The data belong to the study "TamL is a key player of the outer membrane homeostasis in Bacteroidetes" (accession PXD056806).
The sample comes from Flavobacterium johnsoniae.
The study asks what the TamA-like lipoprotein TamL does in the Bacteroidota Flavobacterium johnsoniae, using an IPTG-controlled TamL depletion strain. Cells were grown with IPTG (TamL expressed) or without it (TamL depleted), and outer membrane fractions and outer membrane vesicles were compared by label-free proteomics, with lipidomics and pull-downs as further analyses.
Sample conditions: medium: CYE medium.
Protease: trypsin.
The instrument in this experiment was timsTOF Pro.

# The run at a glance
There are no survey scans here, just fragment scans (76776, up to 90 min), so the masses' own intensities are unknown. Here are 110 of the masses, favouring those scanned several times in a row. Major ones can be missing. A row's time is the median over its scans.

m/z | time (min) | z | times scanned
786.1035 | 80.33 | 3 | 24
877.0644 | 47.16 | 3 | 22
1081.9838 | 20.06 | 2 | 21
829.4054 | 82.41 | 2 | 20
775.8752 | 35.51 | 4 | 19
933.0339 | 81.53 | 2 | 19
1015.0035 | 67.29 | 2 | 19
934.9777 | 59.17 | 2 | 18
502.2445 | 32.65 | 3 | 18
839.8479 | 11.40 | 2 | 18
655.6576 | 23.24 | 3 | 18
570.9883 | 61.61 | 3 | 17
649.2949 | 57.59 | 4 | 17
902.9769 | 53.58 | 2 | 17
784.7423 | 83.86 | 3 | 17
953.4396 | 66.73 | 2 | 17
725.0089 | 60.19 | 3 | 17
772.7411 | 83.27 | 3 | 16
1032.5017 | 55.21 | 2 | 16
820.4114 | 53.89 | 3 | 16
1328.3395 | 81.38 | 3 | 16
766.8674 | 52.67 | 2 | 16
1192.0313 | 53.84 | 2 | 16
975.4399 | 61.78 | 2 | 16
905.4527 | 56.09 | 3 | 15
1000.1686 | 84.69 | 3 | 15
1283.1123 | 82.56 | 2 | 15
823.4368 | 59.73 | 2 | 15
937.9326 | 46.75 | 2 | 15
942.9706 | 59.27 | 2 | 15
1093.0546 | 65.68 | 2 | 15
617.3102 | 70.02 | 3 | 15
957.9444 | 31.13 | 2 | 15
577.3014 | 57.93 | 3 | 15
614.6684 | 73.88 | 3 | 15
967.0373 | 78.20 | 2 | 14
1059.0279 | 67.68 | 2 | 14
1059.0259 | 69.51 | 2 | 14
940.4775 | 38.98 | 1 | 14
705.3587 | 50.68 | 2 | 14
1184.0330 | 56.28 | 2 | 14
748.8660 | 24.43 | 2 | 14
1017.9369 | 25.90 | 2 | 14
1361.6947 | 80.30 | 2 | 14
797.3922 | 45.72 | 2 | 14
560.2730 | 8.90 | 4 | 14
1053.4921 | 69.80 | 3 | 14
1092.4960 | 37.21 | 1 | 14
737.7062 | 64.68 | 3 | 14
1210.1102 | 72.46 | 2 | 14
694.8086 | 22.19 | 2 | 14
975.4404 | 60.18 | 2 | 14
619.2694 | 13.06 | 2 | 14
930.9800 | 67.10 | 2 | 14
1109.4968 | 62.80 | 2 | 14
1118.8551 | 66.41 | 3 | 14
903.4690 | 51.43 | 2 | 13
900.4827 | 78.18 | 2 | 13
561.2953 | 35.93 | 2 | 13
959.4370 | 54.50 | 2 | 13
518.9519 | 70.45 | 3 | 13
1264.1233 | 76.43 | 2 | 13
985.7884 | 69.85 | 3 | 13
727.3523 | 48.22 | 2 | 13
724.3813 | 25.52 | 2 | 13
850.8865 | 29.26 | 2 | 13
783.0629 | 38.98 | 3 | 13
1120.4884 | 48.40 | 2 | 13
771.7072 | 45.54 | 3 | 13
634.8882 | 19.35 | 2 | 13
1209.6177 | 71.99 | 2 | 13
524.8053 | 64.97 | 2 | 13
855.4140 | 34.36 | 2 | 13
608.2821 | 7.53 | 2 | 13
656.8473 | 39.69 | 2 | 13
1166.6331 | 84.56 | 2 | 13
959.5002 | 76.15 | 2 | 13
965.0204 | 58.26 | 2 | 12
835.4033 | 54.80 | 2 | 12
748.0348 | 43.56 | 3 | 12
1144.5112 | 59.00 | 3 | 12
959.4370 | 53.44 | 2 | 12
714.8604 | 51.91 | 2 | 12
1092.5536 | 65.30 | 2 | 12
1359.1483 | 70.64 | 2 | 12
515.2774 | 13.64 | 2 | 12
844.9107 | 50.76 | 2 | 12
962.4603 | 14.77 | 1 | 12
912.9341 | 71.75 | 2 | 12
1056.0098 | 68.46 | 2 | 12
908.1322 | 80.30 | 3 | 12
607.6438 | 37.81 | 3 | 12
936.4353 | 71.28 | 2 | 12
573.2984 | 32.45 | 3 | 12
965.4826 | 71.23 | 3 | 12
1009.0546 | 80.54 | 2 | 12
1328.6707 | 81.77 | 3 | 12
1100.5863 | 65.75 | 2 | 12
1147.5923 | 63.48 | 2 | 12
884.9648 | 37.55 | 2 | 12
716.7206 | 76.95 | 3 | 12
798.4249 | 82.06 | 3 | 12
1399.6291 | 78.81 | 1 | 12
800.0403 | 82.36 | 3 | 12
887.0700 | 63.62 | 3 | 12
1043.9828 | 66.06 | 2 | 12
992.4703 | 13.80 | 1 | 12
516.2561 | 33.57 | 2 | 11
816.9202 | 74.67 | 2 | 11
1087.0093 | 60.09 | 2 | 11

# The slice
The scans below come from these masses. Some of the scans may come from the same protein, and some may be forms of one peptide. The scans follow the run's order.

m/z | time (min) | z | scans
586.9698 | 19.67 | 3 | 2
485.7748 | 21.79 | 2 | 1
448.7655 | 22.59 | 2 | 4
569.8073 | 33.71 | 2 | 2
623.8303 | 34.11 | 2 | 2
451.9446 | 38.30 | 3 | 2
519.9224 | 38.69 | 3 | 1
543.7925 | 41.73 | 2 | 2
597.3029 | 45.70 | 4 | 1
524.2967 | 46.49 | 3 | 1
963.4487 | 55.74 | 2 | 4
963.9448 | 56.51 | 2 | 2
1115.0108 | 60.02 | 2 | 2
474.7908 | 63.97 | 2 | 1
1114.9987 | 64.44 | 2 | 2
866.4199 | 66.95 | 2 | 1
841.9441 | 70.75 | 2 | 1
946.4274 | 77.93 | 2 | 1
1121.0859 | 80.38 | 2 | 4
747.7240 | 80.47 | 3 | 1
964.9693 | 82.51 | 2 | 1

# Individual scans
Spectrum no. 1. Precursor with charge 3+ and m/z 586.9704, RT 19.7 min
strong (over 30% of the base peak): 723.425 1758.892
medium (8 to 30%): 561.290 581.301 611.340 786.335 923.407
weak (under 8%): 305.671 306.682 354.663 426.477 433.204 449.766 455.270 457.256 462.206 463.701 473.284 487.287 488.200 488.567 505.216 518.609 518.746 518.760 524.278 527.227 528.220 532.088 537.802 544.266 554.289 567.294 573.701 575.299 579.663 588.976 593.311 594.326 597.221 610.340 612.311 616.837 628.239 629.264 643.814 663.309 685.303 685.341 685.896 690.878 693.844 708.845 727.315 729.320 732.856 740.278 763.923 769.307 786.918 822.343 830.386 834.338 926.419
Top candidate: TSSNHSATHLLHQGLR
ID confidence: good, 90%
Other contenders: none
Peaks accounted for:
305.671 → y5^2
455.270 → y4-H2O
462.206 → b9^2
473.284 → y4
487.287 → y8^2
518.746 → b10^2
524.278 → y14^3
527.227 → b5
537.802 → y9^2
581.301 → parent-NH3^3
593.311 → y5-NH3
597.221 → b6-NH3
610.340 → y5
616.837 → y11^2
643.814 → b12^2
685.303 → b7
723.425 → y6
769.307 → b8-NH3
786.335 → b8
923.407 → b9
1758.892 → parent

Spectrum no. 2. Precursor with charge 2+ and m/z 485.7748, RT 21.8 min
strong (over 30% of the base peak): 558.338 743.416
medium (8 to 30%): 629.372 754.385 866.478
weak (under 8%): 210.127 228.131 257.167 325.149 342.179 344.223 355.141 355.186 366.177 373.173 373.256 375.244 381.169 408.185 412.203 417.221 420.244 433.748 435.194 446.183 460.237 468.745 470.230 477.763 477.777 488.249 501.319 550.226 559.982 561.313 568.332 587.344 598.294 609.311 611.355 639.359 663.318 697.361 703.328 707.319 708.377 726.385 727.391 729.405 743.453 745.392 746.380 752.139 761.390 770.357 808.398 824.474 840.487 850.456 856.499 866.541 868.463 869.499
Top candidate: NLNAGQVVR
ID confidence: firm, 99%
Other contenders: none
Peaks accounted for:
228.131 → b2
325.149 → b3-NH3
342.179 → b3
373.256 → y3
420.244 → y8-NH3^2
470.230 → b5
501.319 → y4
558.338 → y5
598.294 → b6
629.372 → y6
697.361 → b7
726.385 → y7-NH3
743.416 → y7
856.499 → y8

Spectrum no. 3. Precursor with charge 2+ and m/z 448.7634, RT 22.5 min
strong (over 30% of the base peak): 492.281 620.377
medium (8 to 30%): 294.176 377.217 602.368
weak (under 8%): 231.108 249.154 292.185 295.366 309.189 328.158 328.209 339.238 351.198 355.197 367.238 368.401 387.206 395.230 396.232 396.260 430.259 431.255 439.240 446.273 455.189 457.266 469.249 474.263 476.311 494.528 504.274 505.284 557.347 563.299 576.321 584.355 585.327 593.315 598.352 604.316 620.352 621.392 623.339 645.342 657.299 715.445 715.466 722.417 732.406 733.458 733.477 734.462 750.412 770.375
Top candidate: no reliable match

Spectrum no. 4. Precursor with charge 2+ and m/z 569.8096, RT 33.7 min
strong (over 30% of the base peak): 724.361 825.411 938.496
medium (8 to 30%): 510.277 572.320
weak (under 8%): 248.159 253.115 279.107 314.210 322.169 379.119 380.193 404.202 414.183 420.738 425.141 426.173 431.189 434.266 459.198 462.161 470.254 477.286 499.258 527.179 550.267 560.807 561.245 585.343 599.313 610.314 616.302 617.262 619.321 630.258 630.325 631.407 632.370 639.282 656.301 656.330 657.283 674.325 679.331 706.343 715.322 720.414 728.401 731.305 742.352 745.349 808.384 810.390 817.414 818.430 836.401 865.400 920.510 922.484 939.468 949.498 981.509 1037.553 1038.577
Top candidate: TVLTNNTFTK
ID confidence: firm, 99%
Other contenders: none
Peaks accounted for:
248.159 → y2
314.210 → b3
404.202 → y7-H2O^2
431.189 → TNNT internal
510.277 → y9-H2O^2
560.807 → parent-H2O^2
610.314 → y5
706.343 → y6-H2O
724.361 → y6
808.384 → y7-NH3
825.411 → y7
938.496 → y8
1037.553 → y9

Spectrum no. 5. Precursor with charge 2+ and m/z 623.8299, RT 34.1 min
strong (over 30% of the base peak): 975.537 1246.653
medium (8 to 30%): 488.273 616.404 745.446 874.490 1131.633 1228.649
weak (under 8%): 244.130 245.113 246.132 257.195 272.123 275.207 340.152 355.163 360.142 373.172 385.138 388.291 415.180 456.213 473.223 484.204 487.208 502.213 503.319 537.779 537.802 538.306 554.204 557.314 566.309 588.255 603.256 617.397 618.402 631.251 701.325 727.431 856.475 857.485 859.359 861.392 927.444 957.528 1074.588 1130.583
Top candidate: DGVTEEIDLKK
ID confidence: firm, 99%
Other contenders: none
Peaks accounted for:
244.130 → a3
257.195 → y2-H2O
272.123 → b3
275.207 → y2
355.163 → b4-H2O
360.142 → TEE internal
373.172 → b4
388.291 → y3
473.223 → TEEI internal
484.204 → b5-H2O
488.273 → y8^2
502.213 → b5
503.319 → y4
537.802 → y9^2
538.306 → y9^2 iso1
557.314 → y10-H2O^2
566.309 → y10^2
616.404 → y5
631.251 → b6
727.431 → y6-H2O
745.446 → y6
856.475 → y7-H2O
859.359 → b8
874.490 → y7
957.528 → y8-H2O
975.537 → y8
1074.588 → y9
1131.633 → y10
1246.653 → parent

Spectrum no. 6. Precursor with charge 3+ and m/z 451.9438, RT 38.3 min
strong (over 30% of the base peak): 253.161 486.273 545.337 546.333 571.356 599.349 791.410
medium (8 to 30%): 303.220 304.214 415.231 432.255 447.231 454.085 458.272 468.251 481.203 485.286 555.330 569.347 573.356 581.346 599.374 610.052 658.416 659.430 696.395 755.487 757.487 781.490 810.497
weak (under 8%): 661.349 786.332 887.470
Top candidate: IRESLPLIEKR
ID confidence: firm, 99%
Other contenders: none
Peaks accounted for:
415.231 → y3-NH3
432.255 → y3
458.272 → a4
468.251 → b4-H2O
486.273 → b4
545.337 → y4
571.356 → a5
581.346 → b5-H2O
599.349 → b5
658.416 → y5
696.395 → b6
755.487 → y6

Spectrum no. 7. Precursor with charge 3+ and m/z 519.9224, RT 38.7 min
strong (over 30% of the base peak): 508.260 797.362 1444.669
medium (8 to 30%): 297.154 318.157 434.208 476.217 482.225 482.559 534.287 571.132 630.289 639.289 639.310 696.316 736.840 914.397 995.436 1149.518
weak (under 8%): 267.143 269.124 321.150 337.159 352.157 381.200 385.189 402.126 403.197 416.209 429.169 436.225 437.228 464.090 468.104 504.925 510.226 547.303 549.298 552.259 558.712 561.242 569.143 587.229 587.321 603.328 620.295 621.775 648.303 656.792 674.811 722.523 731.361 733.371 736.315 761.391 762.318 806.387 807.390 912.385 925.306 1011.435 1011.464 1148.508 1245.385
Top candidate: LPAQHVDTGMGFER
ID confidence: firm, 99%
Other contenders: none
Peaks accounted for:
297.154 → PAQ internal
381.200 → b7^2
434.208 → y3-NH3
482.225 → y13^3
508.260 → y4
547.303 → b5
630.289 → y11-NH3^2
639.289 → y5
696.316 → y6
761.391 → b7
797.362 → y7
912.385 → y8
1011.464 → y9
1148.508 → y10
1444.669 → y13

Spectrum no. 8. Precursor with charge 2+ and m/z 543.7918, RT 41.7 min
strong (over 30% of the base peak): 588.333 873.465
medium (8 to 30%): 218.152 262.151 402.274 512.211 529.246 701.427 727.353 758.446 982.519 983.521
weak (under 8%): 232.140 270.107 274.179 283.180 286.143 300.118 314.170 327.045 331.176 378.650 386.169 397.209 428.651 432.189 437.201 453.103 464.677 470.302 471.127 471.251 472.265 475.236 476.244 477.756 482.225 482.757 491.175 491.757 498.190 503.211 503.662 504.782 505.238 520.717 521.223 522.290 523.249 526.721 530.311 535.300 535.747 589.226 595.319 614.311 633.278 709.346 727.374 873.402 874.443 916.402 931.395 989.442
Top candidate: NVDGIGEALAK
ID confidence: firm, 99%
Other contenders: none
Peaks accounted for:
218.152 → y2
286.143 → DGI internal
314.170 → EAL internal
386.169 → b4
402.274 → y4
482.225 → b5-NH3
588.333 → y6
701.427 → y7
758.446 → y8
873.465 → y9

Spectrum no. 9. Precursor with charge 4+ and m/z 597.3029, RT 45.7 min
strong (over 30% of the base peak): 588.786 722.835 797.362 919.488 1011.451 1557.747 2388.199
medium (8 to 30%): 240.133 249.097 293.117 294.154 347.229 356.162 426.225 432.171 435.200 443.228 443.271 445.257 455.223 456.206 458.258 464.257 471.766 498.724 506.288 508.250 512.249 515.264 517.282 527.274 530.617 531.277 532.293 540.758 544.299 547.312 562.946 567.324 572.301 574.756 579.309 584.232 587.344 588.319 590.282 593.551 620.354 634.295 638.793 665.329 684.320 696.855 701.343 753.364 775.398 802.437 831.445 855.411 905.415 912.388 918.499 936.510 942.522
Against scan 7, the neutral mass is about 828.44 Da heavier. The peaks in common include scan 7's y4, y7, y8 and y9.
Top candidate: KADGSLEKLPAQHVDTGMGFER
ID confidence: firm, 99%
Other contenders: none
Peaks accounted for:
458.258 → SLEK internal
471.766 → b9^2
508.250 → y4
530.617 → b15^3
572.301 → b6
574.756 → y10^2
638.793 → y11^2
684.320 → b7-NH3
701.343 → b7
722.835 → y13^2
753.364 → y21^3
797.362 → y7
912.388 → y8
942.522 → b9
1011.451 → y9
1557.747 → y14

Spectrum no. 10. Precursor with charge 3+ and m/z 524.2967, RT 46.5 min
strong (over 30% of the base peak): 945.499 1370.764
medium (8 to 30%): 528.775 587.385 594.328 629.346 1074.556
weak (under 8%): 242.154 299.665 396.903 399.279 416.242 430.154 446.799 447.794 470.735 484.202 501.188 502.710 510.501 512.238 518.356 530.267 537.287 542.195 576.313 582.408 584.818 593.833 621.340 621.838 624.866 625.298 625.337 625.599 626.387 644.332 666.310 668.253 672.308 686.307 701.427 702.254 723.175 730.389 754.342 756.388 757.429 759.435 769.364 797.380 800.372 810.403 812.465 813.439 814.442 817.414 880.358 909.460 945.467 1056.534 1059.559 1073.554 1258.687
Top candidate: SILALQDENAQLKK
ID confidence: firm, 99%
Other contenders: none
Peaks accounted for:
430.154 → DENA internal
528.775 → y9-NH3^2
537.287 → y9^2
584.818 → y10-H2O^2
587.385 → y5
593.833 → y10^2
626.387 → b6
629.346 → y11^2
701.427 → y6
812.465 → y7-H2O
813.439 → y7-NH3
945.499 → y8
1056.534 → y9-NH3
1073.554 → y9
1370.764 → y12

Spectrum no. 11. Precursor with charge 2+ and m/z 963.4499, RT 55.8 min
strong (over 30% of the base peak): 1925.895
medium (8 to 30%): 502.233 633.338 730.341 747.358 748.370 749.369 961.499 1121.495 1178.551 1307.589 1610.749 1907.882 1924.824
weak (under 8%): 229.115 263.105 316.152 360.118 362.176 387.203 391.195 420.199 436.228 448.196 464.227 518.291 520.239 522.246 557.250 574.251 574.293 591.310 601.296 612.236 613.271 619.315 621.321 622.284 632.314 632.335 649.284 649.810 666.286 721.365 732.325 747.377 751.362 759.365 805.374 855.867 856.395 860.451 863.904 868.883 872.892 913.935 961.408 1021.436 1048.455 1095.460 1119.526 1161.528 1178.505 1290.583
Top candidate: TVDFGVEGC[+57.0215]TLDNGNTVK
ID confidence: firm, 99%
Other contenders: none
Peaks accounted for:
316.152 → b3
502.233 → b5-H2O
518.291 → y5
520.239 → b5
591.310 → a6
601.296 → b6-H2O
619.315 → b6
632.335 → y6
730.341 → b7-H2O
747.358 → y7
805.374 → b8
860.451 → y8
961.499 → y9
1048.455 → b10-H2O
1161.528 → b11-H2O
1178.551 → y11
1290.583 → y12-NH3
1307.589 → y12
1610.749 → y15
1925.895 → parent

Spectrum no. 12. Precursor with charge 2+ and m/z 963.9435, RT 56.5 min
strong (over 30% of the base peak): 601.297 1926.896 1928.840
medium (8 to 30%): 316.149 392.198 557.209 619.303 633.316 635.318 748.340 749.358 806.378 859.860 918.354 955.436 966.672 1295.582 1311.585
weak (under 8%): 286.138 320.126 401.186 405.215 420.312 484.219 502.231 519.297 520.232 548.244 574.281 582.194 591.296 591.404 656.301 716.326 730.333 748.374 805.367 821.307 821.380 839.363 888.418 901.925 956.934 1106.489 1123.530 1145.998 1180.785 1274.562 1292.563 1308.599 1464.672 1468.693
Relative to scan 11, the neutral mass is about 0.99 Da heavier. Shared peaks include scan 11's b3, b5, b6 and b8. Moved by the same mass: that scan's y6 to 633.316, y12 to 1308.599.
Top candidate: TVDFGVEGC[+57.0215]TLDN[+0.9840]GNTVK
ID confidence: fair, 70%
Other contenders: TVDFGVEGC[+57.0215]TLDNGN[+0.9840]TVK (speculative, 10%); anything else (speculative, 20%)
Peaks accounted for (best match):
286.138 → GVE internal
316.149 → b3
502.231 → b5-H2O
520.232 → b5
601.297 → b6-H2O
619.303 → b6
633.316 → y6
730.333 → b7-H2O
748.340 → b7
805.367 → b8
806.378 → y15^2
955.436 → parent-NH3^2
1308.599 → y12
1464.672 → y14

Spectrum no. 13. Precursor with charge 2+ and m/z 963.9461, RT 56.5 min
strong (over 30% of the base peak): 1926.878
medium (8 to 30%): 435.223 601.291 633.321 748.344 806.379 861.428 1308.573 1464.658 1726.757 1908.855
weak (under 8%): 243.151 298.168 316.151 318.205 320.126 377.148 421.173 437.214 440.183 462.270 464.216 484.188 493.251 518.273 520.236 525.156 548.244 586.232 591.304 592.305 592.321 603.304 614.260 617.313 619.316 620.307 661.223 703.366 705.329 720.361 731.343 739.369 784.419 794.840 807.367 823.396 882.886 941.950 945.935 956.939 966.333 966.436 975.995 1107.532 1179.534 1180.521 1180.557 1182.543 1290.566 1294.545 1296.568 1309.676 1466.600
Against scan 11, this peptide measures about 0.99 Da heavier. Recurring here: that scan's b3, b5 and b6. Shifted by that mass: scan 11's y6 to 633.321, y8 to 861.428, y12 to 1308.573.
Top candidate: TVDFGVEGC[+57.0215]TLDN[+0.9840]GNTVK
ID confidence: fair, 80%
Other contenders: TVDFGVEGC[+57.0215]TLDNGN[+0.9840]TVK (speculative, 10%)
Peaks accounted for (best match):
316.151 → b3
320.126 → DFG internal
520.236 → b5
601.291 → b6-H2O
619.316 → b6
633.321 → y6
720.361 → a7
748.344 → b7
806.379 → y15^2
861.428 → y8
1179.534 → b11
1290.566 → y12-H2O
1294.545 → b12
1308.573 → y12
1464.658 → y14
1466.600 → b14
1726.757 → y16
1926.878 → parent

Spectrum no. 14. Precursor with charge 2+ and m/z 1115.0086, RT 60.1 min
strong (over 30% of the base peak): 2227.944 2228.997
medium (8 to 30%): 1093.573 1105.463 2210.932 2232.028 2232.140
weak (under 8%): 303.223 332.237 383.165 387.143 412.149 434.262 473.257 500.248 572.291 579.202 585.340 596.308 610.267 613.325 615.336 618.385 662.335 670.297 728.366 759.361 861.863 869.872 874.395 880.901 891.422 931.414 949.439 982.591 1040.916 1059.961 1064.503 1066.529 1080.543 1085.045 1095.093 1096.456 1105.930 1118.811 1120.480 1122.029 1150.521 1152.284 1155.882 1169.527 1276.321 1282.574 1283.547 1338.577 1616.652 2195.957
Top candidate: NGASAVIDYGN[+0.9840]GDC[+57.0215]DTLASVTK
ID confidence: fair, 80%
Other contenders: anything else (speculative, 20%)
Peaks accounted for:
383.165 → b5-H2O
434.262 → y4
500.248 → b6
585.340 → a7
596.308 → b7-NH3
613.325 → b7
618.385 → y6
728.366 → b8
874.395 → b9-NH3
891.422 → b9
931.414 → b10-NH3
1120.480 → b12
1338.577 → y13
1616.652 → y15
2228.997 → parent

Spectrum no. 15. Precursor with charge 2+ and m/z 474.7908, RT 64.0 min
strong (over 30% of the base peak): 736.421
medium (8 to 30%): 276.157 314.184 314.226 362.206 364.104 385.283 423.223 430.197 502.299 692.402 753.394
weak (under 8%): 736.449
Top candidate: IVLTVFEK
ID confidence: good, 90%
Other contenders: none
Peaks accounted for:
276.157 → y2
423.223 → y3
736.421 → y6

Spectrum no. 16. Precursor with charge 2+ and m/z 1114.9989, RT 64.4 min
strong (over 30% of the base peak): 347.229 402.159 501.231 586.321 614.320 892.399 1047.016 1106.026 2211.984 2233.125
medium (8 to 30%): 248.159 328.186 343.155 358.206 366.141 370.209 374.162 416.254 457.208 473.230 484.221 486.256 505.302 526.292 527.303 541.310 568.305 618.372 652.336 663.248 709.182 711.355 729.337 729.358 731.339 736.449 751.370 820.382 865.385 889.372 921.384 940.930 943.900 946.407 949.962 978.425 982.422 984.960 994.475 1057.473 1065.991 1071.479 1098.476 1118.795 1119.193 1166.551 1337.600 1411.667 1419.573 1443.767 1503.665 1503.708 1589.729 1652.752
Top candidate: N[+0.9840]GASAVIDYGNGDC[+57.0215]DTLASVTK
ID confidence: good, 95%
Other contenders: none
Peaks accounted for:
248.159 → y2
328.186 → VID internal
347.229 → y3
402.159 → b5
416.254 → y4-H2O
501.231 → b6
505.302 → y5
586.321 → a7
614.320 → b7
618.372 → y6
729.337 → b8
892.399 → b9
940.930 → y18-H2O^2
949.962 → y18^2
984.960 → y19-NH3^2
994.475 → y9
1057.473 → y21^2
1166.551 → y11
1337.600 → y13

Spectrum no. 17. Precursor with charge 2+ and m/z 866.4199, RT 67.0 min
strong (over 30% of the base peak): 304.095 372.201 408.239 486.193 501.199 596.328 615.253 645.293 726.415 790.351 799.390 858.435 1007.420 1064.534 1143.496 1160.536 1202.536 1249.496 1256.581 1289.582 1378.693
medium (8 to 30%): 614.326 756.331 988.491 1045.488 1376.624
Top candidate: ELLSEDGMMIIEHSK
ID confidence: good, 90%
Other contenders: none
Peaks accounted for:
304.095 → DGM internal
645.293 → y11^2
726.415 → y6
988.491 → y8
1160.536 → y10
1289.582 → y11
1376.624 → y12

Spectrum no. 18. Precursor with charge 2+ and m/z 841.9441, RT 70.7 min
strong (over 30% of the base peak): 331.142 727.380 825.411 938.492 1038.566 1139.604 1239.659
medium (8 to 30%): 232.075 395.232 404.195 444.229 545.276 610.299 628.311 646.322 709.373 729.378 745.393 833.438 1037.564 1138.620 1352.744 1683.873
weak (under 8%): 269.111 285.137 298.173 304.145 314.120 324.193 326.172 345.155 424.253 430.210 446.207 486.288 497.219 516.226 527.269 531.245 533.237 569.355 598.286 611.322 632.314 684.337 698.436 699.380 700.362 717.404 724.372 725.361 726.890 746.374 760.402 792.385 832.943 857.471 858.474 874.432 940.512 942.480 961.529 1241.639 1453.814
Compared with scan 4, the neutral mass is about 544.27 Da heavier. Shared peaks include scan 4's y6, y7, y8 and y9. Moved by the same mass: scan 4's b3 to 858.474 (b8 here).
Top candidate: C[+57.0215]AVITTVLTNNTFTK
ID confidence: firm, 99%
Other contenders: none
Peaks accounted for:
232.075 → b2
331.142 → b3
395.232 → y3
444.229 → b4
527.269 → b5-H2O
545.276 → b5
611.322 → y11-H2O^2
628.311 → b6-H2O
646.322 → b6
717.404 → y13-H2O^2
724.372 → y6
727.380 → b7-H2O
745.393 → b7
825.411 → y7
832.943 → parent-H2O^2
833.438 → parent-NH3^2
858.474 → b8
938.492 → y8
1037.564 → y9
1138.620 → y10
1239.659 → y11
1352.744 → y12

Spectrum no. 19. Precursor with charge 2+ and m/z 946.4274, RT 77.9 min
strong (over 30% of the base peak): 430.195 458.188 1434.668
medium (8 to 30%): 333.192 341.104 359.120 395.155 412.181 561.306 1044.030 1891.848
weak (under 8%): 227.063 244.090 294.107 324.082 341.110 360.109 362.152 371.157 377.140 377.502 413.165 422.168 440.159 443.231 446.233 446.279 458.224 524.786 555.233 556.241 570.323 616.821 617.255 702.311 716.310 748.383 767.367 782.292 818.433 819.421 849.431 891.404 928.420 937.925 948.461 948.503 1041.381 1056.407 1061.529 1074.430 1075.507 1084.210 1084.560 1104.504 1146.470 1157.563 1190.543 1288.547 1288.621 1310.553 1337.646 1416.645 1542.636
Top candidate: EDNVPFDQEAWDIWK
ID confidence: firm, 99%
Other contenders: none
Peaks accounted for:
227.063 → b2-H2O
333.192 → y2
341.110 → b3-H2O
359.120 → b3
430.195 → a4
446.279 → y3
458.188 → b4
555.233 → b5
561.306 → y4
617.255 → PFDQE internal
702.311 → b6
767.367 → y12^2
818.433 → y6
937.925 → parent-NH3^2
1056.407 → b9-H2O
1074.430 → b9
1075.507 → y8
1190.543 → y9
1416.645 → y11-H2O
1434.668 → y11
1542.636 → b13-NH3
1891.848 → parent

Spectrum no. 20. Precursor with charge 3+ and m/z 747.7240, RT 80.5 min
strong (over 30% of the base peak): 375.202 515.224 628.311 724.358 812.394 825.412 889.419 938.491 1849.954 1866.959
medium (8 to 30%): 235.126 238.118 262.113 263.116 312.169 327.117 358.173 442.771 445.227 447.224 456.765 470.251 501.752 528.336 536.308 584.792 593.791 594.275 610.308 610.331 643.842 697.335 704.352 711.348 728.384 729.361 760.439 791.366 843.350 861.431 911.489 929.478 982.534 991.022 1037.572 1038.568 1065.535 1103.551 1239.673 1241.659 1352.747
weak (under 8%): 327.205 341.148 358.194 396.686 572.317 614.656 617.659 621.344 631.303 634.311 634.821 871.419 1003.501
Relative to scan 18, this peptide measures about 558.28 Da heavier. Recurring here: that scan's y6, y7, y8, y9, y11 and y12. Shifted by that mass: that scan's b3 to 889.419 (b8 here), b5 to 1103.551 (b10 here).
Top candidate: NFLPSC[+57.0215]AVITTVLTNNTFTK
ID confidence: good, 90%
Other contenders: none
Peaks accounted for:
358.173 → b3-NH3
375.202 → b3
515.224 → PSC[+57.0215]AV internal
610.331 → y5
628.311 → PSC[+57.0215]AVI internal
724.358 → y6
825.412 → y7
861.431 → a8
871.419 → b8-H2O
889.419 → b8
938.491 → y8
1037.572 → y9
1103.551 → b10
1239.673 → y11
1352.747 → y12
1849.954 → y17-NH3
1866.959 → y17

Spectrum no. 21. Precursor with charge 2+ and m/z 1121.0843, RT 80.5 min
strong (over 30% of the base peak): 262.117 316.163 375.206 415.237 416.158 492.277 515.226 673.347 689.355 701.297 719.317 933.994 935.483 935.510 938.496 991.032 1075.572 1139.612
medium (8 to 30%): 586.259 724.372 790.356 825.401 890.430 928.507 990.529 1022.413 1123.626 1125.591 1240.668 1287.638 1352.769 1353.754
Same neutral mass as scan 20, at another charge and at about the same time. The peaks in common include that scan's b3, y6, y7 and y8.
Top candidate: NFLPSC[+57.0215]AVITTVLTNNTFTK
ID confidence: good, 90%
Other contenders: none
Peaks accounted for:
262.117 → b2
375.206 → b3
416.158 → PSC[+57.0215]A internal
515.226 → PSC[+57.0215]AV internal
701.297 → b6-H2O
719.317 → b6
724.372 → y6
790.356 → b7
825.401 → y7
933.994 → y17^2
938.496 → y8
990.529 → y18^2

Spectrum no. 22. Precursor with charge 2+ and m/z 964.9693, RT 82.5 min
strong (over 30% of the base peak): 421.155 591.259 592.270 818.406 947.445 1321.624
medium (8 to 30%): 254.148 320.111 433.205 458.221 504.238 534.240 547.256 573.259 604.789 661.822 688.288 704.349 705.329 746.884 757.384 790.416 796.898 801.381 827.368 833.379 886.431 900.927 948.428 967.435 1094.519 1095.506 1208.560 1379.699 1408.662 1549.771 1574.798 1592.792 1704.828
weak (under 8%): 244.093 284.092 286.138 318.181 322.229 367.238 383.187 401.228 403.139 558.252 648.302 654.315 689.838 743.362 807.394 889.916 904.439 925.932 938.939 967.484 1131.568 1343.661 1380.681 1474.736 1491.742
Top candidate: unidentified

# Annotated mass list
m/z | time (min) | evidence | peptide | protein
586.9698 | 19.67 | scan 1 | TSSNHSATHLLHQGLR | alaS
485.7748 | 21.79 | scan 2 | NLNAGQVVR | alaS
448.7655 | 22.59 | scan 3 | unlabelled | -
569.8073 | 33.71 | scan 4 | TVLTNNTFTK | Hypothetical lipoprotein (A5FJ07)
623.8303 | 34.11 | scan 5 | DGVTEEIDLKK | Hypothetical lipoprotein (A5FJ07)
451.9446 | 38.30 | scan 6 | IRESLPLIEKR | alaS
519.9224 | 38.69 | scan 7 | LPAQHVDTGMGFER | alaS
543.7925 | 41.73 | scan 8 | NVDGIGEALAK | alaS
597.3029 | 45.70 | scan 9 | KADGSLEKLPAQHVDTGMGFER | alaS
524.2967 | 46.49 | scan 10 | SILALQDENAQLKK | alaS
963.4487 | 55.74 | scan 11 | TVDFGVEGC[+57.0215]TLDNGNTVK | Hypothetical lipoprotein (A5FJ07)
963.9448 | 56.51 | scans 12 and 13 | TVDFGVEGC[+57.0215]TLDN[+0.9840]GNTVK (site uncertain) | Hypothetical lipoprotein (A5FJ07)
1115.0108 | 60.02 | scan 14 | NGASAVIDYGN[+0.9840]GDC[+57.0215]DTLASVTK (uncertain) | Hypothetical lipoprotein (A5FJ07), if the peptide is right
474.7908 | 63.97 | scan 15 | IVLTVFEK | 16S rRNA (Guanine(966)-N(2))-methyltransferase RsmD (A0A1M5UJ91)
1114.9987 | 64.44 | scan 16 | N[+0.9840]GASAVIDYGNGDC[+57.0215]DTLASVTK | Hypothetical lipoprotein (A5FJ07)
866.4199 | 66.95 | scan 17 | ELLSEDGMMIIEHSK | 16S rRNA (Guanine(966)-N(2))-methyltransferase RsmD (A0A1M5UJ91)
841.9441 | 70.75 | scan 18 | C[+57.0215]AVITTVLTNNTFTK | Hypothetical lipoprotein (A5FJ07)
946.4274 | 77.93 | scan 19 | EDNVPFDQEAWDIWK | alaS
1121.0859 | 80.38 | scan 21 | NFLPSC[+57.0215]AVITTVLTNNTFTK | Hypothetical lipoprotein (A5FJ07)
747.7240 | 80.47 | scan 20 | NFLPSC[+57.0215]AVITTVLTNNTFTK | Hypothetical lipoprotein (A5FJ07)
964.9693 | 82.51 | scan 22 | unlabelled | -

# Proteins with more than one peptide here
- Scans 1, 2, 6, 7, 8, 9, 10 and 19: 8 peptides of Alanine--tRNA ligase (alaS, A5FIP9). These scans cover residues 134-148, 220-241, 567-582, 627-637, 737-750, 832-840 and 863-873 of its 879 residues.
- Scans 4, 5, 11, 12, 13, 16, 18, 20 and 21: 6 peptides of Hypothetical lipoprotein (Fjoh_1783, A5FJ07). These scans cover residues 76-113 and 254-286 of its 286 residues. Scan 14 may belong here too.
- Scans 15 and 17: 2 peptides of 16S rRNA (Guanine(966)-N(2))-methyltransferase RsmD (SAMN05444388_11417, A0A1M5UJ91). These scans cover residues 130-152 of its 202 residues.